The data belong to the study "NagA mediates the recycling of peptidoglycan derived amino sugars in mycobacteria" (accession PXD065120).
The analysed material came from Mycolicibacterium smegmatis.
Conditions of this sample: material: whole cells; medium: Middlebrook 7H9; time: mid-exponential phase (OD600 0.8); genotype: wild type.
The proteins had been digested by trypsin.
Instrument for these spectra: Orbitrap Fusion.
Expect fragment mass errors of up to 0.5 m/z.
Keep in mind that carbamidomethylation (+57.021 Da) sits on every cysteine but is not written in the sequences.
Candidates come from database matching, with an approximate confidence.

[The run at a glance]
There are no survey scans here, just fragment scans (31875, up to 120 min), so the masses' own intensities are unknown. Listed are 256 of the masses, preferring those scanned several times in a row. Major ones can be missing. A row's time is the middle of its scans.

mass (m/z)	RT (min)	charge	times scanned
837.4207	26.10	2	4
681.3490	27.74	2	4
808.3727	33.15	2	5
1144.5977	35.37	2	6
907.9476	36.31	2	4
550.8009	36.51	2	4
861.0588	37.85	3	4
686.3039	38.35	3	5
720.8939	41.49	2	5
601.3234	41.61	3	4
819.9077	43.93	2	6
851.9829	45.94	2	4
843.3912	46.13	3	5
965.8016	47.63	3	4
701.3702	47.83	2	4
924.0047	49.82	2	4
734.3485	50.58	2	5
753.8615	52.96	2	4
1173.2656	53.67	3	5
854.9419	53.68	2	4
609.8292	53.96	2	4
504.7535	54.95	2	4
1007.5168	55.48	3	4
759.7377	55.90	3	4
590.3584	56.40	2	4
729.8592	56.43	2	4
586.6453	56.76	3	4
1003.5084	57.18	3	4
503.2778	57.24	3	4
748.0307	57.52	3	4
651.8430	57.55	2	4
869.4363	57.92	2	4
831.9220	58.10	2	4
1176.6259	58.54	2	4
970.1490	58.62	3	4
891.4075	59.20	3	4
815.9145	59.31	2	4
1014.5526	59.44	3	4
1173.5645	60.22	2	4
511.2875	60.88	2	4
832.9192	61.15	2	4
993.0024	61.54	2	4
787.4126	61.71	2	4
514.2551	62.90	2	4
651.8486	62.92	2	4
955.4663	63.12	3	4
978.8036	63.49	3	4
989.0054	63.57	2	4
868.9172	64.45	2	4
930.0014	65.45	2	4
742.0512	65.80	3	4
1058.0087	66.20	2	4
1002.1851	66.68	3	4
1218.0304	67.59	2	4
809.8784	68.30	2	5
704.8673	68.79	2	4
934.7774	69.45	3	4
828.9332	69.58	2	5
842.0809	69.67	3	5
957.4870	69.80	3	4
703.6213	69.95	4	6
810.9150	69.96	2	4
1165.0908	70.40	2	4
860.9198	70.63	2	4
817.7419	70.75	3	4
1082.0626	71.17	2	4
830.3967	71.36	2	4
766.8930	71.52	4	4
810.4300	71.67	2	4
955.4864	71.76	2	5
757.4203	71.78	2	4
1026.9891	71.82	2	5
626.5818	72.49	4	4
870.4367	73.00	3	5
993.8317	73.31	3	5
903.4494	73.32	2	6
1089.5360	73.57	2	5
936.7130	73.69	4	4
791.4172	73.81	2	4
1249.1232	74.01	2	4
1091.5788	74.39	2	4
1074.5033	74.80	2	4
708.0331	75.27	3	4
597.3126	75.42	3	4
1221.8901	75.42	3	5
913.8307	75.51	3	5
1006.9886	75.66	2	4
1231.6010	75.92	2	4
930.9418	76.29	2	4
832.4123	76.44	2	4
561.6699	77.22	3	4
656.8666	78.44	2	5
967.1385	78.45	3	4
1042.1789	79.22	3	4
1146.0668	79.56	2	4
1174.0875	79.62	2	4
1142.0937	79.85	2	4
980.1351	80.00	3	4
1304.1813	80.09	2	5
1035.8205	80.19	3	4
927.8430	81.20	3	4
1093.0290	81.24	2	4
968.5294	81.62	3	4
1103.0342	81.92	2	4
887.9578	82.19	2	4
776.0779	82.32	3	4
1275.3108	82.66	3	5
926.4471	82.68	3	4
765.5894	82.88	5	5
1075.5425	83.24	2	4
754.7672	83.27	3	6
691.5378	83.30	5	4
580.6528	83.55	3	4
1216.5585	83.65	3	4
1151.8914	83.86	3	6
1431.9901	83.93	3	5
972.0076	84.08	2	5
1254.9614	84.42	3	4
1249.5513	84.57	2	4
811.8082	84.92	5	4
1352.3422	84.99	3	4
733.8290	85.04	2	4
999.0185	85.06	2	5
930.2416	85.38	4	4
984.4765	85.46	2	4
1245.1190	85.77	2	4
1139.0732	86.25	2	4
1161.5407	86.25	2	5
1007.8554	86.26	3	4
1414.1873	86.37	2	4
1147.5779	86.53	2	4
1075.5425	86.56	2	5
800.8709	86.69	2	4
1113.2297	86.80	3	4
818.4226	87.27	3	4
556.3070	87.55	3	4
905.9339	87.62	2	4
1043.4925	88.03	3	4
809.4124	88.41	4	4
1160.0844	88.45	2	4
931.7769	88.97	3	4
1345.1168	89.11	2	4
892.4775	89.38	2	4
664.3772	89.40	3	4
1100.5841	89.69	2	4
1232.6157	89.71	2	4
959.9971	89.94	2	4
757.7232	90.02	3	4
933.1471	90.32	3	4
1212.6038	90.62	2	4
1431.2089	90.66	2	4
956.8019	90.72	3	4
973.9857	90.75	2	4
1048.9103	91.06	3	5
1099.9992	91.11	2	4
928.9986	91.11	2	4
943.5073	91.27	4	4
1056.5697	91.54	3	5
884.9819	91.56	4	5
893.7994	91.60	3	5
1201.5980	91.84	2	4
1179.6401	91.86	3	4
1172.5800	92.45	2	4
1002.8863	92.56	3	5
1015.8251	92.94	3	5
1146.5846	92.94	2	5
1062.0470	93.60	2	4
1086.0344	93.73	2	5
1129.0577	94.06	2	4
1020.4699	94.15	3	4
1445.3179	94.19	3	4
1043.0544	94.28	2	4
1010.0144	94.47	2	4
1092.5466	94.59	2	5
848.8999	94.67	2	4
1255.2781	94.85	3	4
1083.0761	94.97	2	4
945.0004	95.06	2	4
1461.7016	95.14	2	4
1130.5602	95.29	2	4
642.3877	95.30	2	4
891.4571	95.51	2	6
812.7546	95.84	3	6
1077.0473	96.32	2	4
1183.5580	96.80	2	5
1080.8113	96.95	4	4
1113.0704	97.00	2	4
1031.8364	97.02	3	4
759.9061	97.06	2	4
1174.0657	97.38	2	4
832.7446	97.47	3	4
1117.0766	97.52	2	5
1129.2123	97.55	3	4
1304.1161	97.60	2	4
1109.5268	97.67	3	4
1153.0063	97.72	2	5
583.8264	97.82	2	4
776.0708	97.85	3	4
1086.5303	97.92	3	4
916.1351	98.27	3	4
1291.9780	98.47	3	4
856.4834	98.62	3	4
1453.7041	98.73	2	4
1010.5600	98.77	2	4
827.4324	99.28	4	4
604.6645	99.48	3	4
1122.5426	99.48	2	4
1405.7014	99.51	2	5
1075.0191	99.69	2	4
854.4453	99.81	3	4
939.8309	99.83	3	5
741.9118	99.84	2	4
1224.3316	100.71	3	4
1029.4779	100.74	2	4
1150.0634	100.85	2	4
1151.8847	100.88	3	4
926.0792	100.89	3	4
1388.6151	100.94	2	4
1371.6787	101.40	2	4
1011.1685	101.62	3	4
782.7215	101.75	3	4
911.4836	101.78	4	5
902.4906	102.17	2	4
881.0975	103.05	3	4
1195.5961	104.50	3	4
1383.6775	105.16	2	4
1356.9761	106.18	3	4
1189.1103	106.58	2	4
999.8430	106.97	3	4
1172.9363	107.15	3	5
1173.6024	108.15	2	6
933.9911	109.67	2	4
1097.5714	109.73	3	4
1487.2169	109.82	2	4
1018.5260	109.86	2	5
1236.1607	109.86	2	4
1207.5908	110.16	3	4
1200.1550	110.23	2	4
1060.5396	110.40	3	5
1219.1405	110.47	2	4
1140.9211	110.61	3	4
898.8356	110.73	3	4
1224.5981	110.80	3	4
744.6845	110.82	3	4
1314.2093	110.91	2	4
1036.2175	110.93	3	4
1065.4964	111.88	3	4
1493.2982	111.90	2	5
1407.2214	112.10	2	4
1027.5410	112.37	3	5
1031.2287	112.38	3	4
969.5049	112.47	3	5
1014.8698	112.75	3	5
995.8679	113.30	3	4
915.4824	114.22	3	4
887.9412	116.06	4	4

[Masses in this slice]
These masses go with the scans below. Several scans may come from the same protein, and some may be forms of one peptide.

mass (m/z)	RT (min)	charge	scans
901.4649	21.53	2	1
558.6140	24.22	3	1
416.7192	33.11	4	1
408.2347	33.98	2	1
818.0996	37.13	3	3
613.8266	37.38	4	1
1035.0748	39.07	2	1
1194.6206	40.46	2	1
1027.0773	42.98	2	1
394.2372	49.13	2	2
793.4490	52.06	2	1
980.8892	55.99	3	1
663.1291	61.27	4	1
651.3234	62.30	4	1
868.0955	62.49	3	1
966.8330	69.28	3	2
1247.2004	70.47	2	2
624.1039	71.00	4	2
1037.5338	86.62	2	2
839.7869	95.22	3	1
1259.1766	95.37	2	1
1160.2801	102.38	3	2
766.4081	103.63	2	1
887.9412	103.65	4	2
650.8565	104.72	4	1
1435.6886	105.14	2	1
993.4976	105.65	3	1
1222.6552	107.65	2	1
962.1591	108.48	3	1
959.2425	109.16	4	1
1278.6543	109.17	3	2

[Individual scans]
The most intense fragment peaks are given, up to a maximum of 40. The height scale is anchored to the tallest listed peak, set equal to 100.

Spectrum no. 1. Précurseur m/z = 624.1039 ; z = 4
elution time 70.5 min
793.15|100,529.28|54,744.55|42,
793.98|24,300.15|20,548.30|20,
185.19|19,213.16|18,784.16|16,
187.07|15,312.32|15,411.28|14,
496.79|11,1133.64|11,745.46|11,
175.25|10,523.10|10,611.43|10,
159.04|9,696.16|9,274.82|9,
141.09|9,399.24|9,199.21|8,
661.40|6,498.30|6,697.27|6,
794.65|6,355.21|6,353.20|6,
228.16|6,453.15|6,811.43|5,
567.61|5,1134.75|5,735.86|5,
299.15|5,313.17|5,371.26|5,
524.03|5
Best candidate: GELVVIVAGAPPGTVGSTNLIHVHR (0.99)
From: Pyruvate kinase (pyk, I7GAS3)
Assigned peaks:
793.15  y15++
529.28  y15+++
744.55  y14++
300.15  b3+
548.30  y4+
784.16  y15-H2O++
187.07  b2+
312.32  y2+
411.28  y3+
496.79  y14+++
1133.64  y10+
175.25  y1+
611.43  b6+
159.04  a2+
696.16  y13++
274.82  y4++
399.24  b4+
661.40  y5+
498.30  b5+
794.65  b18-H2O++
567.61  y10++
1134.75  y10+ isotope
371.26  a4+

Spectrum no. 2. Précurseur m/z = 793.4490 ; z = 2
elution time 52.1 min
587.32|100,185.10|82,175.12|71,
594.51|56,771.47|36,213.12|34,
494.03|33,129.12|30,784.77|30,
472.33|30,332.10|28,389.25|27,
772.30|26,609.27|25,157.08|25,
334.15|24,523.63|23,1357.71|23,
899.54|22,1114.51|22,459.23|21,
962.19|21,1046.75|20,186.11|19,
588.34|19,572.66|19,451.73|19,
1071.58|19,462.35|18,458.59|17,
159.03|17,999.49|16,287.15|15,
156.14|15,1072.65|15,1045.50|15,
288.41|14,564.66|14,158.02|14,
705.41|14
Best candidate: IVGEVTAERLETLR (0.99)
From: GMP synthase [glutamine-hydrolyzing] (guaA, A0QSV0)
Assigned peaks:
185.10  a2+
175.12  y1+
594.51  y10++
213.12  b2+
494.03  y8++
784.77  parent-H2O++
389.25  y3+
157.08  y1-H2O+
899.54  y7-NH3+
459.23  y7++
1071.58  y9-NH3+
1072.65  y9-NH3+ isotope
288.41  y2+

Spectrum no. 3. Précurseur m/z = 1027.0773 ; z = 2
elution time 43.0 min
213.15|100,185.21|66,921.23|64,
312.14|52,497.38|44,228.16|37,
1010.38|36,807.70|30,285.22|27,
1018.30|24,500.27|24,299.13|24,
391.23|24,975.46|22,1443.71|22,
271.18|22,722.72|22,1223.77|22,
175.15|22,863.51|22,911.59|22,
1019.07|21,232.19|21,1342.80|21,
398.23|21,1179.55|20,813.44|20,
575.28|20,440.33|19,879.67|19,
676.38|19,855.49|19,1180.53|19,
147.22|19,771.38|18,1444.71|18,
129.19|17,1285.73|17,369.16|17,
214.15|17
Best candidate: VIVQGITGGEGTKHTALMLK (0.99)
From: Succinate--CoA ligase [ADP-forming] subunit alpha (sucD, A0R3M3)
Assigned peaks:
213.15  b2+
185.21  a2+
921.23  y18++
312.14  b3+
497.38  b5+
807.70  y16++ or b9-H2O+
1018.30  parent-H2O++
391.23  y3+
1443.71  y14+
722.72  y14++
1223.77  b13-NH3+
1342.80  y13+
813.44  y7+
575.28  y5+
440.33  b4+
676.38  y6+
147.22  y1+
1444.71  y14+ isotope
129.19  y1-H2O+
1285.73  y12+

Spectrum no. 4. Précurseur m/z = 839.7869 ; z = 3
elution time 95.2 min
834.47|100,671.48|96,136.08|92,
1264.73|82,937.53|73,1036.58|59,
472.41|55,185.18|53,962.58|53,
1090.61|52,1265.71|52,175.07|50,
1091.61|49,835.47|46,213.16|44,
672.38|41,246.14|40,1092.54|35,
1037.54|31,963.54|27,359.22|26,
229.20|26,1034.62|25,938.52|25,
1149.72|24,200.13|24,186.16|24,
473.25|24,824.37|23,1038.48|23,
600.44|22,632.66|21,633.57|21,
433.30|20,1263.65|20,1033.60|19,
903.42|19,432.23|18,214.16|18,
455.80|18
Best candidate: ASESPRPVLVIDYGAQYAQLIAR (0.99)
From: GMP synthase [glutamine-hydrolyzing] (guaA, A0QSV0)
Assigned peaks:
834.47  y7+
671.48  y6+
136.08  Y immonium
1264.73  b12+
937.53  b9+
1036.58  b10+
472.41  y4+
962.58  y8+
1090.61  y10+
1265.71  b12+ isotope
175.07  y1+
835.47  y7+ isotope
672.38  y6+ isotope
246.14  y2+
1037.54  b10+ isotope
963.54  y8+ isotope
359.22  y3+
229.20  y2-NH3+
938.52  b9+ isotope
1149.72  b11+
473.25  y4+ isotope
824.37  b8+
600.44  y5+
632.66  b12++
1033.60  y9+

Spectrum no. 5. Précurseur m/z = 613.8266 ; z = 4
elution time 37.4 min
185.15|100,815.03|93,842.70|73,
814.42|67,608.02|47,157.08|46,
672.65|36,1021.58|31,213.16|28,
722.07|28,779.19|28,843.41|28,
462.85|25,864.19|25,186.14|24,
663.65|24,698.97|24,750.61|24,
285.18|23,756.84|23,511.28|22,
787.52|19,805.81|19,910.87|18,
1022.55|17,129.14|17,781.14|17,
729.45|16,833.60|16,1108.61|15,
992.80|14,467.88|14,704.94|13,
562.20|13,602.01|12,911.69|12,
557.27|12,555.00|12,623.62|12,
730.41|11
Best candidate: LAGVQYHPEVLHSPHGQQVLSR (0.99)
From: GMP synthase [glutamine-hydrolyzing] (guaA, A0QSV0)
Assigned peaks:
185.15  b2+
842.70  y15++
608.02  y16+++
157.08  a2+ or y1-H2O+
672.65  b12++
1021.58  y9+
462.85  y8++
756.84  y20+++ or b14-NH3++
511.28  y9++
787.52  y7+
910.87  y16++
1022.55  y9+ isotope
729.45  y13++
833.60  b15++ or y15-H2O++
1108.61  y10+
992.80  y17++
704.94  y18+++
562.20  y15+++
555.00  y10++
623.62  y11++

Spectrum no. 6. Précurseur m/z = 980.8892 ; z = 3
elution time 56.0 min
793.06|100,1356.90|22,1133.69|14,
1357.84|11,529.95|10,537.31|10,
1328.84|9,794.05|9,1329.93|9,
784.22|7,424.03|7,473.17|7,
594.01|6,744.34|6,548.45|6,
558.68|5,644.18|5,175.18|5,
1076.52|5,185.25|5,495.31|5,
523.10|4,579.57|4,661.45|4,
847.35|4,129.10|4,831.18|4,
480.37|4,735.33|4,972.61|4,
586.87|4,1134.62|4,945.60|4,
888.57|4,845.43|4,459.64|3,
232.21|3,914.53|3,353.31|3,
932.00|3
Against scan 1, this peptide measures about 447.26 Da heavier. Recurring here: that scan's y1+, y4+, y5+, y10+, y14++ and y15++. Shifted by that mass: scan 1's b5+ to 945.60 (b8+ here).
Best candidate: YKRGELVVIVAGAPPGTVGSTNLIHVHR (0.90)
From: Pyruvate kinase (pyk, I7GAS3)
Assigned peaks:
793.06  y15++
1356.90  b13+
1133.69  y10+
1357.84  b13+ isotope
529.95  b9++
1328.84  a13+
424.03  b7++
744.34  y14++
548.45  y4+
175.18  y1+
1076.52  y9+
495.31  y8++
579.57  b10++
661.45  y5+
972.61  y8-NH3+
1134.62  y10+ isotope
945.60  b8+
888.57  y7+

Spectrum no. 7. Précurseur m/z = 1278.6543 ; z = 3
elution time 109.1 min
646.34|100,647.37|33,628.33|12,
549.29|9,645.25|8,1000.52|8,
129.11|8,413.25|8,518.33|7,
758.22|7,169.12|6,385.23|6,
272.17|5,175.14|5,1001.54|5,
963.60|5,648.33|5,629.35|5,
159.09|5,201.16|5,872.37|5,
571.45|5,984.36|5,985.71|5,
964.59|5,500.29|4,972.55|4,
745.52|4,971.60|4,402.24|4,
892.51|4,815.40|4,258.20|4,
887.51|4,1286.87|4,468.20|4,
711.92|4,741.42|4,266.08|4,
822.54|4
Best candidate: DKDGNDIELPVFGSVAEAIKETGADVSIAFVPPAFSK (0.90)
From: Succinate--CoA ligase [ADP-forming] subunit alpha (sucD, A0R3M3)
Assigned peaks:
646.34  y6+
647.37  y6+ isotope
628.33  y6-H2O+
549.29  y5+
645.25  b6+
1000.52  b9+
129.11  y1-H2O+
758.22  b7+
1001.54  b9+ isotope
963.60  y9+
745.52  y7+
892.51  y8+
887.51  b8+
1286.87  b25++

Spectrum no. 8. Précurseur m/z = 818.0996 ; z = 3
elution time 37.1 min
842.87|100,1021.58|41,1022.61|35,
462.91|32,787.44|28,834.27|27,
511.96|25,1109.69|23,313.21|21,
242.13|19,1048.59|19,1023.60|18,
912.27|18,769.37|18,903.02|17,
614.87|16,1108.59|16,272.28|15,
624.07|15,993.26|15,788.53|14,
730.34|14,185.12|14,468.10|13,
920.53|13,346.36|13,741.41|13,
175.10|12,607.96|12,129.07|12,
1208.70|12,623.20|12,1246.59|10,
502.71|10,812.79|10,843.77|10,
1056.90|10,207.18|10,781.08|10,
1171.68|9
The same neutral mass as scan 5, in a different charge state and at about the same time. The peaks in common include scan 5's b2+, y7+, y8++, y9+, y10+, y11++, y15++ and y16+++.
Best candidate: LAGVQYHPEVLHSPHGQQVLSR (0.99)
From: GMP synthase [glutamine-hydrolyzing] (guaA, A0QSV0)
Assigned peaks:
842.87  y15++
1021.58  y9+
462.91  y8++
787.44  y7+
313.21  a4+
242.13  b3+
769.37  b7+
1108.59  y10+
788.53  y7+ isotope
730.34  y6+
185.12  b2+
741.41  a7+
175.10  y1+
607.96  y16+++
623.20  y11++
1056.90  y18++

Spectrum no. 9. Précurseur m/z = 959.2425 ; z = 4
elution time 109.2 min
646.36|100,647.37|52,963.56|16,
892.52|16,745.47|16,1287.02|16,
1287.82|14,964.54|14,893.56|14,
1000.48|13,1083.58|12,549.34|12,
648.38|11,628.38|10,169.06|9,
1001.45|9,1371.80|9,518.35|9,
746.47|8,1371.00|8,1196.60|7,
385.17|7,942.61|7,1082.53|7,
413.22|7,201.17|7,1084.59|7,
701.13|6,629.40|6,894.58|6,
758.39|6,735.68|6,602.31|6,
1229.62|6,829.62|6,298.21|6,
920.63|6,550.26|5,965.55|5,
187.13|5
Same neutral mass as scan 7, in a different charge state and at about the same time. Recurring here: that scan's b7+, b9+, b25++, y5+, y6+, y7+, y8+ and y9+.
Best candidate: DKDGNDIELPVFGSVAEAIKETGADVSIAFVPPAFSK (0.90)
From: Succinate--CoA ligase [ADP-forming] subunit alpha (sucD, A0R3M3)
Assigned peaks:
646.36  y6+
647.37  y6+ isotope
963.56  y9+
892.52  y8+
745.47  y7+
1287.02  b25++
1000.48  b9+
549.34  y5+
628.38  y6-H2O+
1001.45  b9+ isotope
746.47  y7+ isotope
1371.00  b27-H2O++ or b27-NH3++
1196.60  b11+
758.39  b7+
829.62  b16++
920.63  b18-H2O++
550.26  y5+ isotope

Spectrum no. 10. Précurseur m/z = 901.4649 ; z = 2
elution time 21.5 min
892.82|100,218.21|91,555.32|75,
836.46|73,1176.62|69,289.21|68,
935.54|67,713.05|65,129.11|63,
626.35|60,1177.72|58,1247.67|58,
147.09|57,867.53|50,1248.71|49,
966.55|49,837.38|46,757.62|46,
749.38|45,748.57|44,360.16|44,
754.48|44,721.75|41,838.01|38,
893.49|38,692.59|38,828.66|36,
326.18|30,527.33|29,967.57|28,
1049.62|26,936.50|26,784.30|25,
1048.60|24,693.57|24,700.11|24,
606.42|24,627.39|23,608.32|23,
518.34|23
Best candidate: TMGHAGAIVSGSSGTAAAKK (0.90)
From: Succinate--CoA ligase [ADP-forming] subunit alpha (sucD, A0R3M3)
Assigned peaks:
892.82  parent-H2O++
555.32  b6+
1176.62  y13+
129.11  y1-H2O+
626.35  b7+
1177.72  y13+ isotope
1247.67  y14+
147.09  y1+
1248.71  y14+ isotope
828.66  b19++
527.33  a6+
627.39  b7+ isotope
608.32  b7-H2O+

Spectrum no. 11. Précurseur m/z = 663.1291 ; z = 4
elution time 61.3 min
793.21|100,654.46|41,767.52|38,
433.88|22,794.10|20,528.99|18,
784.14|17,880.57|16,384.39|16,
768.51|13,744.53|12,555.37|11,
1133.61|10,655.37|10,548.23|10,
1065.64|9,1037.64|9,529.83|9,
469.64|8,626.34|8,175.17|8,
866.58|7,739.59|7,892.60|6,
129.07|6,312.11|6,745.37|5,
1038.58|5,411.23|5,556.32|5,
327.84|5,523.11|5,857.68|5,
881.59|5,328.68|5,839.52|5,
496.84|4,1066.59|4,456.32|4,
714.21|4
Relative to scan 1, this peptide measures about 156.10 Da heavier. The peaks in common include scan 1's y2+, y3+, y4+, y10+, y14++, y14+++, y15++ and y15+++. Shifted by that mass: that scan's b3+ to 456.32 (b4+ here), b4+ to 555.37 (b5+ here), b5+ to 654.46 (b6+ here), b6+ to 767.52 (b7+ here).
Best candidate: RGELVVIVAGAPPGTVGSTNLIHVHR (0.99)
From: Pyruvate kinase (pyk, I7GAS3)
Assigned peaks:
793.21  y15++
654.46  b6+
767.52  b7+
433.88  b8++
528.99  y15+++
784.14  y15-H2O++
384.39  b7++
768.51  b7+ isotope
744.53  y14++
555.37  b5+
1133.61  y10+
655.37  b6+ isotope
548.23  y4+
1065.64  b11+
1037.64  a11+
469.64  b9++
175.17  y1+
866.58  b8+
739.59  a7+
892.60  y18++
129.07  a1+
312.11  y2+
411.23  y3+
556.32  b5+ isotope
327.84  b6++
496.84  y14+++
1066.59  b11+ isotope
456.32  b4+

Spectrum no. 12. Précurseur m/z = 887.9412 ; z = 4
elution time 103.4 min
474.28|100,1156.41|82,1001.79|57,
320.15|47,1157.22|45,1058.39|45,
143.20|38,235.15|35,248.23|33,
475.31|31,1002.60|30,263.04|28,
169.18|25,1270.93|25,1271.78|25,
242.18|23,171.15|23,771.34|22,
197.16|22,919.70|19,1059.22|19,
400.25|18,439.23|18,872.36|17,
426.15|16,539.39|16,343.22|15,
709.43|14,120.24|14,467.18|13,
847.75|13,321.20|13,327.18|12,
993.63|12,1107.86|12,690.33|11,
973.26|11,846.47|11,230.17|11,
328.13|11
Best candidate: DFGFSTAIGIGGDPVIGTTHIDAIEAFEKDPETK (0.90)
From: Succinate--CoA ligase [ADP-forming] subunit alpha (sucD, A0R3M3)
Assigned peaks:
474.28  y4+
1156.41  y21++
1001.79  y18++
320.15  b3+
1058.39  y19++ or b31+++
235.15  a2+
248.23  y2+
475.31  y4+ isotope
263.04  b2+
1270.93  y24++
771.34  y21+++
439.23  a4+
120.24  F immonium
467.18  b4+
847.75  y24+++
993.63  y8+
1107.86  y20++
973.26  y17++
846.47  y7+
230.17  y2-H2O+

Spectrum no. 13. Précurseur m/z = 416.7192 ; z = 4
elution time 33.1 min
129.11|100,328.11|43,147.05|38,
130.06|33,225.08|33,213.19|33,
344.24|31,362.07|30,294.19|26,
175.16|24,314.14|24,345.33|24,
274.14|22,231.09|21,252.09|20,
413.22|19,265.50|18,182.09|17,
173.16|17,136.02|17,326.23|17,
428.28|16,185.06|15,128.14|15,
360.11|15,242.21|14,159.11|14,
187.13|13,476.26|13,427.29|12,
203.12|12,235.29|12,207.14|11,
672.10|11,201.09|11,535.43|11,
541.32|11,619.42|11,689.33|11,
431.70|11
Best candidate: SHHNVGGLPDDLKFK (0.99)
From: GMP synthase [glutamine-hydrolyzing] (guaA, A0QSV0)
Assigned peaks:
129.11  y1-H2O+
147.05  y1+
225.08  b2+
362.07  b3+
294.19  y2+
476.26  b4+
207.14  b2-H2O+
535.43  y4+
689.33  b7+
431.70  y7++

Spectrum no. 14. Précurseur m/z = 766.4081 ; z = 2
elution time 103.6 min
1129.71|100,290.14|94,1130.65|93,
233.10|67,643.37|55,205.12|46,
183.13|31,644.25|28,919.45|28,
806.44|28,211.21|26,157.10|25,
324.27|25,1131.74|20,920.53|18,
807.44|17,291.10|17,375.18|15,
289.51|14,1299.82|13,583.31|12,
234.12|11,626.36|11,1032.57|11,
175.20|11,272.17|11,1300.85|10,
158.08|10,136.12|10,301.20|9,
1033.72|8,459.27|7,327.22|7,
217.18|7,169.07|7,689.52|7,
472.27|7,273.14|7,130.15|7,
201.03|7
Best candidate: TMGLPILYPWANR (0.99)
From: Aldose 1-epimerase subfamily protein (MSMEG_0717, A0QQD7)
Assigned peaks:
1129.71  y9+
290.14  b3+
233.10  b2+
643.37  y5+
205.12  a2+
644.25  y5+ isotope
919.45  y7+
806.44  y6+
157.10  y1-H2O+
920.53  y7+ isotope
807.44  y6+ isotope
375.18  a4+
1299.82  y11+
626.36  y5-NH3+
1032.57  y8+
175.20  y1+
272.17  b3-H2O+ or y2-NH3+
1300.85  y11+ isotope
136.12  Y immonium
1033.72  y8+ isotope
472.27  a5+

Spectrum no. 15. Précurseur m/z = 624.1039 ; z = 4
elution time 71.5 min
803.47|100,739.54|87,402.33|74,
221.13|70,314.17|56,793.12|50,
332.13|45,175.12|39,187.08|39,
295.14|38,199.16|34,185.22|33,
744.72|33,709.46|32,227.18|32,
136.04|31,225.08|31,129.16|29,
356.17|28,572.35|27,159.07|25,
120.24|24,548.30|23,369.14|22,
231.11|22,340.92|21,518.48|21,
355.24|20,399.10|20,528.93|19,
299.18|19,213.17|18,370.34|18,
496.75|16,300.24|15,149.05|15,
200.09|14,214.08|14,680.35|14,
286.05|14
The same precursor as scan 1. The peaks in common include scan 1's b2+, b4+, y1+, y4+, y14++, y14+++ and y15++.
Best candidate: GELVVIVAGAPPGTVGSTNLIHVHR (0.90)
From: Pyruvate kinase (pyk, I7GAS3)
Assigned peaks:
803.47  b18++
793.12  y15++
175.12  y1+
187.08  b2+
744.72  y14++
709.46  b16++
159.07  a2+
548.30  y4+
399.10  b4+
496.75  y14+++

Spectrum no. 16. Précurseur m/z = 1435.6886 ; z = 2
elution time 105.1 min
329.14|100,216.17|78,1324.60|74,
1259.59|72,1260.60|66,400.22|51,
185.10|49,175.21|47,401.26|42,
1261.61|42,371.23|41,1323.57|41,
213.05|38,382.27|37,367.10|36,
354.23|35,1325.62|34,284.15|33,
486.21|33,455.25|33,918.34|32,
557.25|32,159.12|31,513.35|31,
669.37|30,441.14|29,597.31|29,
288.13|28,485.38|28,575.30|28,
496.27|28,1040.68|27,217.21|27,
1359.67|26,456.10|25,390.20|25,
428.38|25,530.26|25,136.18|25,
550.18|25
Best candidate: SQLALTWGTETFIVPQMSNTDDM[Oxidation]IR (0.55) or SQLALTWGTETFIVPQM[Oxidation]SNTDDMIR (0.35)
From: Pyruvate kinase (pyk, I7GAS3)
Assigned peaks under the best match:
329.14  b3+
216.17  b2+
400.22  b4+
175.21  y1+
1323.57  y11+
382.27  b4-H2O+
159.12  W immonium
513.35  b5+
597.31  b6-NH3+
288.13  y2+
485.38  a5+
496.27  b5-NH3+
550.18  y4+

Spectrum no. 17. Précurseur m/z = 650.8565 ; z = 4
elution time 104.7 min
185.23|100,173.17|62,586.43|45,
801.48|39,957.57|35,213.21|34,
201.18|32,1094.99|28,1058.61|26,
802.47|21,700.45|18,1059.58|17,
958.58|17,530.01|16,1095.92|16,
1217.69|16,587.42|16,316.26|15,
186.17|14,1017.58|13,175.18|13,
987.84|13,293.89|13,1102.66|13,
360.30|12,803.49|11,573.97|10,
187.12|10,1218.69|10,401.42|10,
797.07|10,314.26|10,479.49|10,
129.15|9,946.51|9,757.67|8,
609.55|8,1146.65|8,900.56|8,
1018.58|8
Best candidate: LVTVDVADRFLEALTGVTNPEGKR (0.99)
From: GMP synthase [glutamine-hydrolyzing] (guaA, A0QSV0)
Assigned peaks:
185.23  a2+
586.43  y5+
801.48  y7+
957.57  y9+
213.21  b2+
1094.99  y20++
1058.61  y10+
802.47  y7+ isotope
700.45  y6+
1059.58  y10+ isotope
958.58  y9+ isotope
530.01  y10++
587.42  y5+ isotope
175.18  y1+
987.84  y18++
293.89  y5++
360.30  y3+
401.42  y7++
797.07  y22+++
314.26  b3+
479.49  y9++
900.56  y8+

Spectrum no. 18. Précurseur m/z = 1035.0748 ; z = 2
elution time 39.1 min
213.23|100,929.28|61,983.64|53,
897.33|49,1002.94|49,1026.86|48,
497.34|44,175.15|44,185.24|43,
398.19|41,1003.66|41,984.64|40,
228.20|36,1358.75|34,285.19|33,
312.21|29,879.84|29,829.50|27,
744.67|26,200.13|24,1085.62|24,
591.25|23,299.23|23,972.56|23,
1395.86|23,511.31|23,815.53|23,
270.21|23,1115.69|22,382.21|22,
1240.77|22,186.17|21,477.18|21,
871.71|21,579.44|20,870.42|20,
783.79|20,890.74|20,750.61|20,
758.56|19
Compared with scan 3, the neutral mass is about 16.00 Da heavier. The peaks in common include that scan's b2+, b3+ and b5+. Moved by the same mass, divided by the ion's charge: scan 3's y5+ to 591.25, y7+ to 829.50, y13+ to 1358.75, y18++ to 929.28.
Best candidate: VIVQGITGGEGTKHTALM[Oxidation]LK (0.90)
From: Succinate--CoA ligase [ADP-forming] subunit alpha (sucD, A0R3M3)
Assigned peaks:
213.23  b2+
929.28  y18++
497.34  b5+
185.24  a2+
1358.75  y13+
312.21  b3+
879.84  y17++
829.50  y7+
591.25  y5+
815.53  y16++
1115.69  y10+
1240.77  b13+
750.61  b8-H2O+

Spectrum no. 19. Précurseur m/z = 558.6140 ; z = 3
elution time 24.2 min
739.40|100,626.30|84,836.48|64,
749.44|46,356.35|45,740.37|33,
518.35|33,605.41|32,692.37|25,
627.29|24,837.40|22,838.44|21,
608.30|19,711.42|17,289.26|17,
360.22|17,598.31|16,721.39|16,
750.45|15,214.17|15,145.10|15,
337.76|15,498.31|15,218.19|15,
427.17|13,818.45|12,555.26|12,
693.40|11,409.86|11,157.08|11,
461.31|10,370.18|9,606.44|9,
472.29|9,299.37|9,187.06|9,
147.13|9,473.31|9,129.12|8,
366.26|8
Compared with scan 10, this peptide measures about 128.10 Da lighter. Shared peaks include scan 10's b6+, b7+ and y1+.
Best candidate: TMGHAGAIVSGSSGTAAAK (0.99)
From: Succinate--CoA ligase [ADP-forming] subunit alpha (sucD, A0R3M3)
Assigned peaks:
739.40  b8+
626.30  b7+
836.48  y10+
749.44  y9+
740.37  b8+ isotope
518.35  y6+
605.41  y7+
692.37  y8+
627.29  b7+ isotope
837.40  y10+ isotope
608.30  b7-H2O+
711.42  a8+
289.26  y3+
360.22  y4+
598.31  a7+ or b14-H2O++
721.39  y17++ or b8-H2O+
750.45  y9+ isotope
214.17  b4++
145.10  y3++
498.31  b5+
218.19  y2+
427.17  b4+
818.45  y10-H2O+
555.26  b6+
409.86  y10-H2O++
461.31  y5+
370.18  b8++
606.44  y7+ isotope
147.13  y1+
129.12  y1-H2O+
366.26  y9-H2O++

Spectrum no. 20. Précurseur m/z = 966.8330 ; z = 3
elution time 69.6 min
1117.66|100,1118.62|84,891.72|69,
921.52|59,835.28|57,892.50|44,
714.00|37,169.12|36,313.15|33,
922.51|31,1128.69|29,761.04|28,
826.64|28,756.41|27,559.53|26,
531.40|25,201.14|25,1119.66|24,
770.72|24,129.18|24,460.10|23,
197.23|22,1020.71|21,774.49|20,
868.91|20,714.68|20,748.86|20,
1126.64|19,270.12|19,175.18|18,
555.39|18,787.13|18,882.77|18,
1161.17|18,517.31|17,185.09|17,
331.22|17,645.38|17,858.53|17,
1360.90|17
Best candidate: AGTTVSHKDKDGNDIELPVFGSVAEAIK (0.90)
From: Succinate--CoA ligase [ADP-forming] subunit alpha (sucD, A0R3M3)
Assigned peaks:
1117.66  y11+
1118.62  y11+ isotope
891.72  b17++
921.52  y9+
835.28  b16++
714.00  b14++
313.15  b4-H2O+
922.51  y9+ isotope
559.53  y11++
531.40  y5+
770.72  b15++
129.18  b2+ or y1-H2O+
1020.71  y10+
774.49  y8+
517.31  b6+
331.22  b4+ or y3+

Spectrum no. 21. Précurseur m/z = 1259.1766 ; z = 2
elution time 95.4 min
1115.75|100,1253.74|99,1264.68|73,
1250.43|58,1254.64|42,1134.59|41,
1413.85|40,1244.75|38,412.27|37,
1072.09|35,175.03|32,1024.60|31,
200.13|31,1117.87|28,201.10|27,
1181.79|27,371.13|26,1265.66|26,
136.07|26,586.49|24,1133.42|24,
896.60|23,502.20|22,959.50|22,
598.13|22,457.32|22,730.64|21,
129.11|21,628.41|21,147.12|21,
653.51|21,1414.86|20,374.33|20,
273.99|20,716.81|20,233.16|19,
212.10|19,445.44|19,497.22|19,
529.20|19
Best candidate: ASESPRPVLVIDYGAQYAQLIAR (0.90)
From: GMP synthase [glutamine-hydrolyzing] (guaA, A0QSV0)
Assigned peaks:
1115.75  y20++
1253.74  y11+
1264.68  b12+
1250.43  parent-H2O++
1254.64  y11+ isotope
1072.09  y19++
175.03  y1+
1265.66  b12+ isotope
136.07  Y immonium
959.50  b18++
628.41  b6+
653.51  y6-H2O+

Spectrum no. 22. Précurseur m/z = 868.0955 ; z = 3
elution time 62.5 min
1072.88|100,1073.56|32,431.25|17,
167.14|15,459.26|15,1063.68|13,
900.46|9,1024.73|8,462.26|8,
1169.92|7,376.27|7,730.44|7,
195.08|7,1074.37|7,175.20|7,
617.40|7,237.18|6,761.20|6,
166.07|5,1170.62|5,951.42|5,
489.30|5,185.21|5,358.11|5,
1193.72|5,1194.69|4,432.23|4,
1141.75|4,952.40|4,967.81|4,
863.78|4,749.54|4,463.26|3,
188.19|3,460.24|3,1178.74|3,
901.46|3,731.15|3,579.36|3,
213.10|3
Best candidate: TYGHPIVLRPVSSEDAMTADWTR (0.90)
From: GMP synthase [glutamine-hydrolyzing] (guaA, A0QSV0)
Assigned peaks:
1072.88  y19++
431.25  a4+
459.26  b4+
1063.68  y19-H2O++
462.26  y3+
1169.92  y21++
175.20  y1+
617.40  b11++
237.18  a2+
951.42  y8+
952.40  y8+ isotope
967.81  y17++
749.54  y6+
460.24  b4+ isotope

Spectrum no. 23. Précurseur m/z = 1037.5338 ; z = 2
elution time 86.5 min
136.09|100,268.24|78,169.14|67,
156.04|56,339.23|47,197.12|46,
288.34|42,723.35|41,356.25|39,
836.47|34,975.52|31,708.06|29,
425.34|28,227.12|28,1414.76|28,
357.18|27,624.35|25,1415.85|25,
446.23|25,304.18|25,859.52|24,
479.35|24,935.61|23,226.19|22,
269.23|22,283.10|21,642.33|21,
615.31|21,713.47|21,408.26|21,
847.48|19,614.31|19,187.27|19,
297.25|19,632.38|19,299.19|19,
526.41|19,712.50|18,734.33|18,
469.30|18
Best candidate: GTYPVAAPGAAQTSVFSITVH (0.60) or other (0.40)
From: Aldose 1-epimerase subfamily protein (MSMEG_0717, A0QQD7), if the peptide is right
Assigned peaks:
136.09  Y immonium
156.04  y1+
356.25  y3+
708.06  y14++
1414.76  y14+
1415.85  y14+ isotope
304.18  b3-H2O+
642.33  b7-H2O+
632.38  a7+
469.30  y4+

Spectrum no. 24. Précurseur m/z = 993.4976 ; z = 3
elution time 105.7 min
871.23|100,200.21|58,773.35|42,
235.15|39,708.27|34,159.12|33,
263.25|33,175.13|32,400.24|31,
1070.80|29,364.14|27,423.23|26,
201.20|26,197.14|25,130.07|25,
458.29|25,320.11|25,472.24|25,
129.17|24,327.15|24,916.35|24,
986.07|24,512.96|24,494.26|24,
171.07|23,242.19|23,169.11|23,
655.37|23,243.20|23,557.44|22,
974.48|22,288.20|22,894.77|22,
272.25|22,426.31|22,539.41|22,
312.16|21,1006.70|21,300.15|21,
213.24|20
Against scan 12, this peptide measures about 570.26 Da lighter. Shared peaks include scan 12's b2+ and b3+. Shifted by that mass, divided by the ion's charge: scan 12's y8+ to 423.23 (y3+ here), y21++ to 871.23 (y16++ here).
Best candidate: DFGFSTAIGIGGDPVIGTTHIDAIEAFEK (0.90)
From: Succinate--CoA ligase [ADP-forming] subunit alpha (sucD, A0R3M3)
Assigned peaks:
871.23  y16++
773.35  y14++
235.15  a2+
708.27  b7-H2O+ or y21-H2O+++
263.25  b2+
1070.80  y21++
423.23  y3+
130.07  y1-NH3+
320.11  b3+
129.17  y1-H2O+
494.26  y4+
655.37  b6+
312.16  y5++

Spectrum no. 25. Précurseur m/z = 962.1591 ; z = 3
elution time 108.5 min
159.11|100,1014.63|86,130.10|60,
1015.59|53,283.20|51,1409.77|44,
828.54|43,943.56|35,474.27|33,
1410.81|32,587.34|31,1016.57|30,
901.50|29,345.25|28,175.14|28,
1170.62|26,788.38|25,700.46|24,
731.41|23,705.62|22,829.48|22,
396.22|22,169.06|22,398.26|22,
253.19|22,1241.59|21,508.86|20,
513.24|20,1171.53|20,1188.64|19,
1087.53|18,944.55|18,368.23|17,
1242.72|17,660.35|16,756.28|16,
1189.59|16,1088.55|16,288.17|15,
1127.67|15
Best candidate: FLHDFAGIDATWTPANIADQLIEAVR (0.99)
From: GMP synthase [glutamine-hydrolyzing] (guaA, A0QSV0)
Assigned peaks:
159.11  W immonium
1014.63  y9+
1015.59  y9+ isotope
1409.77  y13+
828.54  y7+
943.56  y8+
474.27  y4+
1410.81  y13+ isotope
587.34  y5+
901.50  b8+
345.25  y3+
175.14  y1+
1170.62  b11-H2O+
788.38  b7+
700.46  y6+
731.41  b6+
705.62  y13++
829.48  y7+ isotope
398.26  b3+
1241.59  y11+
508.86  b9++
513.24  b4+
1171.53  b11-H2O+ isotope
1188.64  b11+
1087.53  b10+
944.55  y8+ isotope
1242.72  y11+ isotope
660.35  b5+
756.28  y14++
1189.59  b11+ isotope
1088.55  b10+ isotope
1127.67  y10+

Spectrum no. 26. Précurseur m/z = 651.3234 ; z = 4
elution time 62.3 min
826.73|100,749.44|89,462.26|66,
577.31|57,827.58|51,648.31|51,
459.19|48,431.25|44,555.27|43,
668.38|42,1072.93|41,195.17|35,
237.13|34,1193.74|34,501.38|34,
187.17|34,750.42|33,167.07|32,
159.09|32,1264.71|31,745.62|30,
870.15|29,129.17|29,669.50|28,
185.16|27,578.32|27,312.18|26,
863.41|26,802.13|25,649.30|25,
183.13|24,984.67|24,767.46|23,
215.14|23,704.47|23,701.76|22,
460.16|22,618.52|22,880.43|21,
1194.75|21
The same neutral mass as scan 22, at another charge and at about the same time. Recurring here: scan 22's b4+, y3+, y6+ and y19++.
Best candidate: TYGHPIVLRPVSSEDAMTADWTR (0.90)
From: GMP synthase [glutamine-hydrolyzing] (guaA, A0QSV0)
Assigned peaks:
826.73  b15++
749.44  y6+
462.26  y3+
577.31  y4+
648.31  y5+
459.19  b4+
431.25  a4+
1072.93  y19++
237.13  a2+
750.42  y6+ isotope
159.09  W immonium
578.32  y4+ isotope
863.41  y7-NH3+ or b8-H2O+
649.30  y5+ isotope
704.47  b13++
880.43  y7+

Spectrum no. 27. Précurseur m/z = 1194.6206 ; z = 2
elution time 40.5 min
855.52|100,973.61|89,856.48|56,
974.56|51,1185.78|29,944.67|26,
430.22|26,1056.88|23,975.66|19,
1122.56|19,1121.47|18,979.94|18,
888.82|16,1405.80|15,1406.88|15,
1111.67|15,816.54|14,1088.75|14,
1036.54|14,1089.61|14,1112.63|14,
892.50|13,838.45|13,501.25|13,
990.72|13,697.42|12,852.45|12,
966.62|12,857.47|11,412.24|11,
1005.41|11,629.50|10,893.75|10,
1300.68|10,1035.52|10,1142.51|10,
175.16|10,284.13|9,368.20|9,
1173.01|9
Best candidate: ELVGQGLASVASGAFGGMPATGAIAR (0.60) or other (0.40)
From: Sulfate transporter (MSMEI_6283, I7GGG1), if the peptide is right
Assigned peaks:
855.52  b9+
856.48  b9+ isotope
1185.78  parent-H2O++
944.67  y10+
430.22  y4+
838.45  b9-NH3+
697.42  b7+
412.24  y4-H2O+
175.16  y1+

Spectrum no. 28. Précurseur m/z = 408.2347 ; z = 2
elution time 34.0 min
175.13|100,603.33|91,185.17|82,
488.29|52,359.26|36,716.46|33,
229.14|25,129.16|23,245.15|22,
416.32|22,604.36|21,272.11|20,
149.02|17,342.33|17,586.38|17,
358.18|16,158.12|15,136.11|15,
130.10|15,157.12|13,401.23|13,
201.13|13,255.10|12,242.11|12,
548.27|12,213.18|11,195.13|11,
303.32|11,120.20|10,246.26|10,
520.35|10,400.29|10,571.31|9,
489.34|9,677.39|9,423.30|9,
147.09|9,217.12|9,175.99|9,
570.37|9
Best candidate: VLDELAR (0.99)
From: tRNA N6-adenosine threonylcarbamoyltransferase (tsaD, A0QSS1)
Assigned peaks:
175.13  y1+
603.33  y5+
185.17  a2+
488.29  y4+
359.26  y3+
716.46  y6+
229.14  y2-NH3+
604.36  y5+ isotope
158.12  y1-NH3+
157.12  y1-H2O+
213.18  b2+
195.13  b2-H2O+
489.34  y4+ isotope
570.37  b5+

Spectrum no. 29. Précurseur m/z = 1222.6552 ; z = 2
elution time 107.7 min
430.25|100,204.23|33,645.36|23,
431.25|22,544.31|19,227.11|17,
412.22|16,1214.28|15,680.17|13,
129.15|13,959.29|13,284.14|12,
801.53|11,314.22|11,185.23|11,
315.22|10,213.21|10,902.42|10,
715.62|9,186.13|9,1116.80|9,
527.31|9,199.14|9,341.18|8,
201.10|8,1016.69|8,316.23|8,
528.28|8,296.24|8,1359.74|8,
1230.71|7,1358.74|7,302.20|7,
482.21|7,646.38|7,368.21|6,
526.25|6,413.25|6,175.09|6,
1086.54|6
Against scan 17, the neutral mass is about 156.10 Da lighter. Shared peaks include scan 17's b2+ and b3+. Moved by the same mass: scan 17's y3+ to 204.23 (y2+ here), y5+ to 430.25 (y4+ here), y6+ to 544.31 (y5+ here), y7+ to 645.36 (y6+ here), y9+ to 801.53 (y8+ here).
Best candidate: LVTVDVADRFLEALTGVTNPEGK (0.99)
From: GMP synthase [glutamine-hydrolyzing] (guaA, A0QSV0)
Assigned peaks:
430.25  y4+
204.23  y2+
645.36  y6+
431.25  y4+ isotope
544.31  y5+
412.22  y4-H2O+
680.17  b12++
129.15  y1-H2O+
959.29  y18++
801.53  y8+
314.22  b3+
185.23  a2+
213.21  b2+
902.42  y9+
715.62  b13++
1116.80  y21++ or b10+
527.31  y5-NH3+
1016.69  y19++
296.24  b3-H2O+
1358.74  b12+
646.38  y6+ isotope
526.25  y5-H2O+
1086.54  y11+

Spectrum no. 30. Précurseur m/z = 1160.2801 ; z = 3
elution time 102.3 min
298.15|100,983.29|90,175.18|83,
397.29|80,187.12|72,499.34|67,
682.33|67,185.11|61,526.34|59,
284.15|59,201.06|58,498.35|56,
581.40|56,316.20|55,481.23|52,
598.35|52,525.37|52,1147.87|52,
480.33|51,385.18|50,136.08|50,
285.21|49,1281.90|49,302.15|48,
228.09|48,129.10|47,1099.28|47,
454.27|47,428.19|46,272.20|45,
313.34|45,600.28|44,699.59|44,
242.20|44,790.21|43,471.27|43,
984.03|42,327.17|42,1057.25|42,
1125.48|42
Best candidate: TLTVTTTVTPSTAAAVPLSYGYHPYFTIPGVPR (0.60) or other (0.40)
From: Aldose 1-epimerase subfamily protein (MSMEG_0717, A0QQD7), if the peptide is right
Assigned peaks:
175.18  y1+
187.12  a2+
316.20  b3+
525.37  y5+
136.08  Y immonium
428.19  y4+
272.20  y2+

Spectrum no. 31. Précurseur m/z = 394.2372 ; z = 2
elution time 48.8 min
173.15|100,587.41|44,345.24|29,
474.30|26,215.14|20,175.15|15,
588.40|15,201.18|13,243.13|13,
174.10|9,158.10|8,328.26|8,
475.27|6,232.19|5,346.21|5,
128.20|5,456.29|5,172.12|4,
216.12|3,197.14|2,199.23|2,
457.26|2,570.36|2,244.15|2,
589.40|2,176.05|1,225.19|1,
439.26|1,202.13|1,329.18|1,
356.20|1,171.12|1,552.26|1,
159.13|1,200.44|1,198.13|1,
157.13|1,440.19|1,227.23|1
Best candidate: SLLELGR (0.99)
From: Pyruvate kinase (pyk, I7GAS3)
Assigned peaks:
173.15  a2+
587.41  y5+
345.24  y3+
474.30  y4+
215.14  y2-NH3+
175.15  y1+
588.40  y5+ isotope
201.18  b2+
158.10  y1-NH3+
328.26  y3-NH3+
475.27  y4+ isotope
232.19  y2+
456.29  y4-H2O+

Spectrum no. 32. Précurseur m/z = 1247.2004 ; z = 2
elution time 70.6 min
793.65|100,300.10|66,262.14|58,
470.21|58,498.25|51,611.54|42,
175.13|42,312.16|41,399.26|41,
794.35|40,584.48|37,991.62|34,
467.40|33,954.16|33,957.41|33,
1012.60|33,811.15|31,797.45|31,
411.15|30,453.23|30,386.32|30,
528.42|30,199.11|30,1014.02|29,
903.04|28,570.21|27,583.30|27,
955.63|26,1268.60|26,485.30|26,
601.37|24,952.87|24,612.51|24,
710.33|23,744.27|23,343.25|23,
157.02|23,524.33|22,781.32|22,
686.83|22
The same neutral mass as scan 1, at another charge and at about the same time. The peaks in common include scan 1's b3+, b4+, b5+, b6+, y1+, y2+, y3+ and y14++.
Best candidate: GELVVIVAGAPPGTVGSTNLIHVHR (0.90)
From: Pyruvate kinase (pyk, I7GAS3)
Assigned peaks:
300.10  b3+
498.25  b5+
611.54  b6+
175.13  y1+
312.16  y2+
399.26  b4+
411.15  y3+
583.30  a6+
710.33  b7+
744.27  y14++
157.02  y1-H2O+
781.32  b8+
686.83  y13-H2O++

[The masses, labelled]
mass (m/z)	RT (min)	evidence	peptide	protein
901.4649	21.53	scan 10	TMGHAGAIVSGSSGTAAAKK	sucD
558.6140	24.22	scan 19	TMGHAGAIVSGSSGTAAAK	sucD
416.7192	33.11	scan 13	SHHNVGGLPDDLKFK	guaA
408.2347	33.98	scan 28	VLDELAR	tsaD
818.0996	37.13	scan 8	LAGVQYHPEVLHSPHGQQVLSR	guaA
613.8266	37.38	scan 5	LAGVQYHPEVLHSPHGQQVLSR	guaA
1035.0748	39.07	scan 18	VIVQGITGGEGTKHTALM[Oxidation]LK	sucD
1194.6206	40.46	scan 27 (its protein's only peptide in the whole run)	ELVGQGLASVASGAFGGMPATGAIAR (uncertain)	Sulfate transporter (I7GGG1), if the peptide is right (rests on one peptide)
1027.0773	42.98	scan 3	VIVQGITGGEGTKHTALMLK	sucD
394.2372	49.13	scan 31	SLLELGR	pyk
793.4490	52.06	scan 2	IVGEVTAERLETLR	guaA
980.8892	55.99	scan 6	YKRGELVVIVAGAPPGTVGSTNLIHVHR	pyk
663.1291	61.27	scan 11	RGELVVIVAGAPPGTVGSTNLIHVHR	pyk
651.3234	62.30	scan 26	TYGHPIVLRPVSSEDAMTADWTR	guaA
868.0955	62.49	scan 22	TYGHPIVLRPVSSEDAMTADWTR	guaA
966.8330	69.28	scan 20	AGTTVSHKDKDGNDIELPVFGSVAEAIK	sucD
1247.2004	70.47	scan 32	GELVVIVAGAPPGTVGSTNLIHVHR	pyk
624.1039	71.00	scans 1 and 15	GELVVIVAGAPPGTVGSTNLIHVHR	pyk
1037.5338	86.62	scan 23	GTYPVAAPGAAQTSVFSITVH (uncertain)	Aldose 1-epimerase subfamily protein (A0QQD7), if the peptide is right
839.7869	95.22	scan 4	ASESPRPVLVIDYGAQYAQLIAR	guaA
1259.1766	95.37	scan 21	ASESPRPVLVIDYGAQYAQLIAR	guaA
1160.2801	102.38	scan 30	TLTVTTTVTPSTAAAVPLSYGYHPYFTIPGVPR (uncertain)	Aldose 1-epimerase subfamily protein (A0QQD7), if the peptide is right
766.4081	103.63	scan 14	TMGLPILYPWANR	Aldose 1-epimerase subfamily protein (A0QQD7)
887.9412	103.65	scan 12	DFGFSTAIGIGGDPVIGTTHIDAIEAFEKDPETK	sucD
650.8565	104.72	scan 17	LVTVDVADRFLEALTGVTNPEGKR	guaA
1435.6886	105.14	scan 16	SQLALTWGTETFIVPQMSNTDDM[Oxidation]IR (site uncertain)	pyk
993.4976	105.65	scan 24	DFGFSTAIGIGGDPVIGTTHIDAIEAFEK	sucD
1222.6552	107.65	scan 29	LVTVDVADRFLEALTGVTNPEGK	guaA
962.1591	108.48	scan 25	FLHDFAGIDATWTPANIADQLIEAVR	guaA
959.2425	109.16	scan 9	DKDGNDIELPVFGSVAEAIKETGADVSIAFVPPAFSK	sucD
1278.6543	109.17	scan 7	DKDGNDIELPVFGSVAEAIKETGADVSIAFVPPAFSK	sucD

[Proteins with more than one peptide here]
- Scans 1, 6, 11, 15, 16, 31 and 32: 5 peptides of Pyruvate kinase (pyk, I7GAS3). These scans cover residues 403-427 and 432-466 of its 472 residues.
- Scans 2, 4, 5, 8, 13, 17, 21, 22, 25, 26 and 29: 8 peptides of GMP synthase [glutamine-hydrolyzing] (guaA, A0QSV0). These scans cover residues 2-24, 165-212, 275-298, 351-365, 406-419 and 460-482 of its 520 residues.
- Scans 3, 7, 9, 10, 12, 18, 19, 20 and 24: 7 peptides of Succinate--CoA ligase [ADP-forming] subunit alpha (sucD, A0R3M3). These scans cover residues 11-30, 44-88, 178-211 and 253-272 of its 300 residues.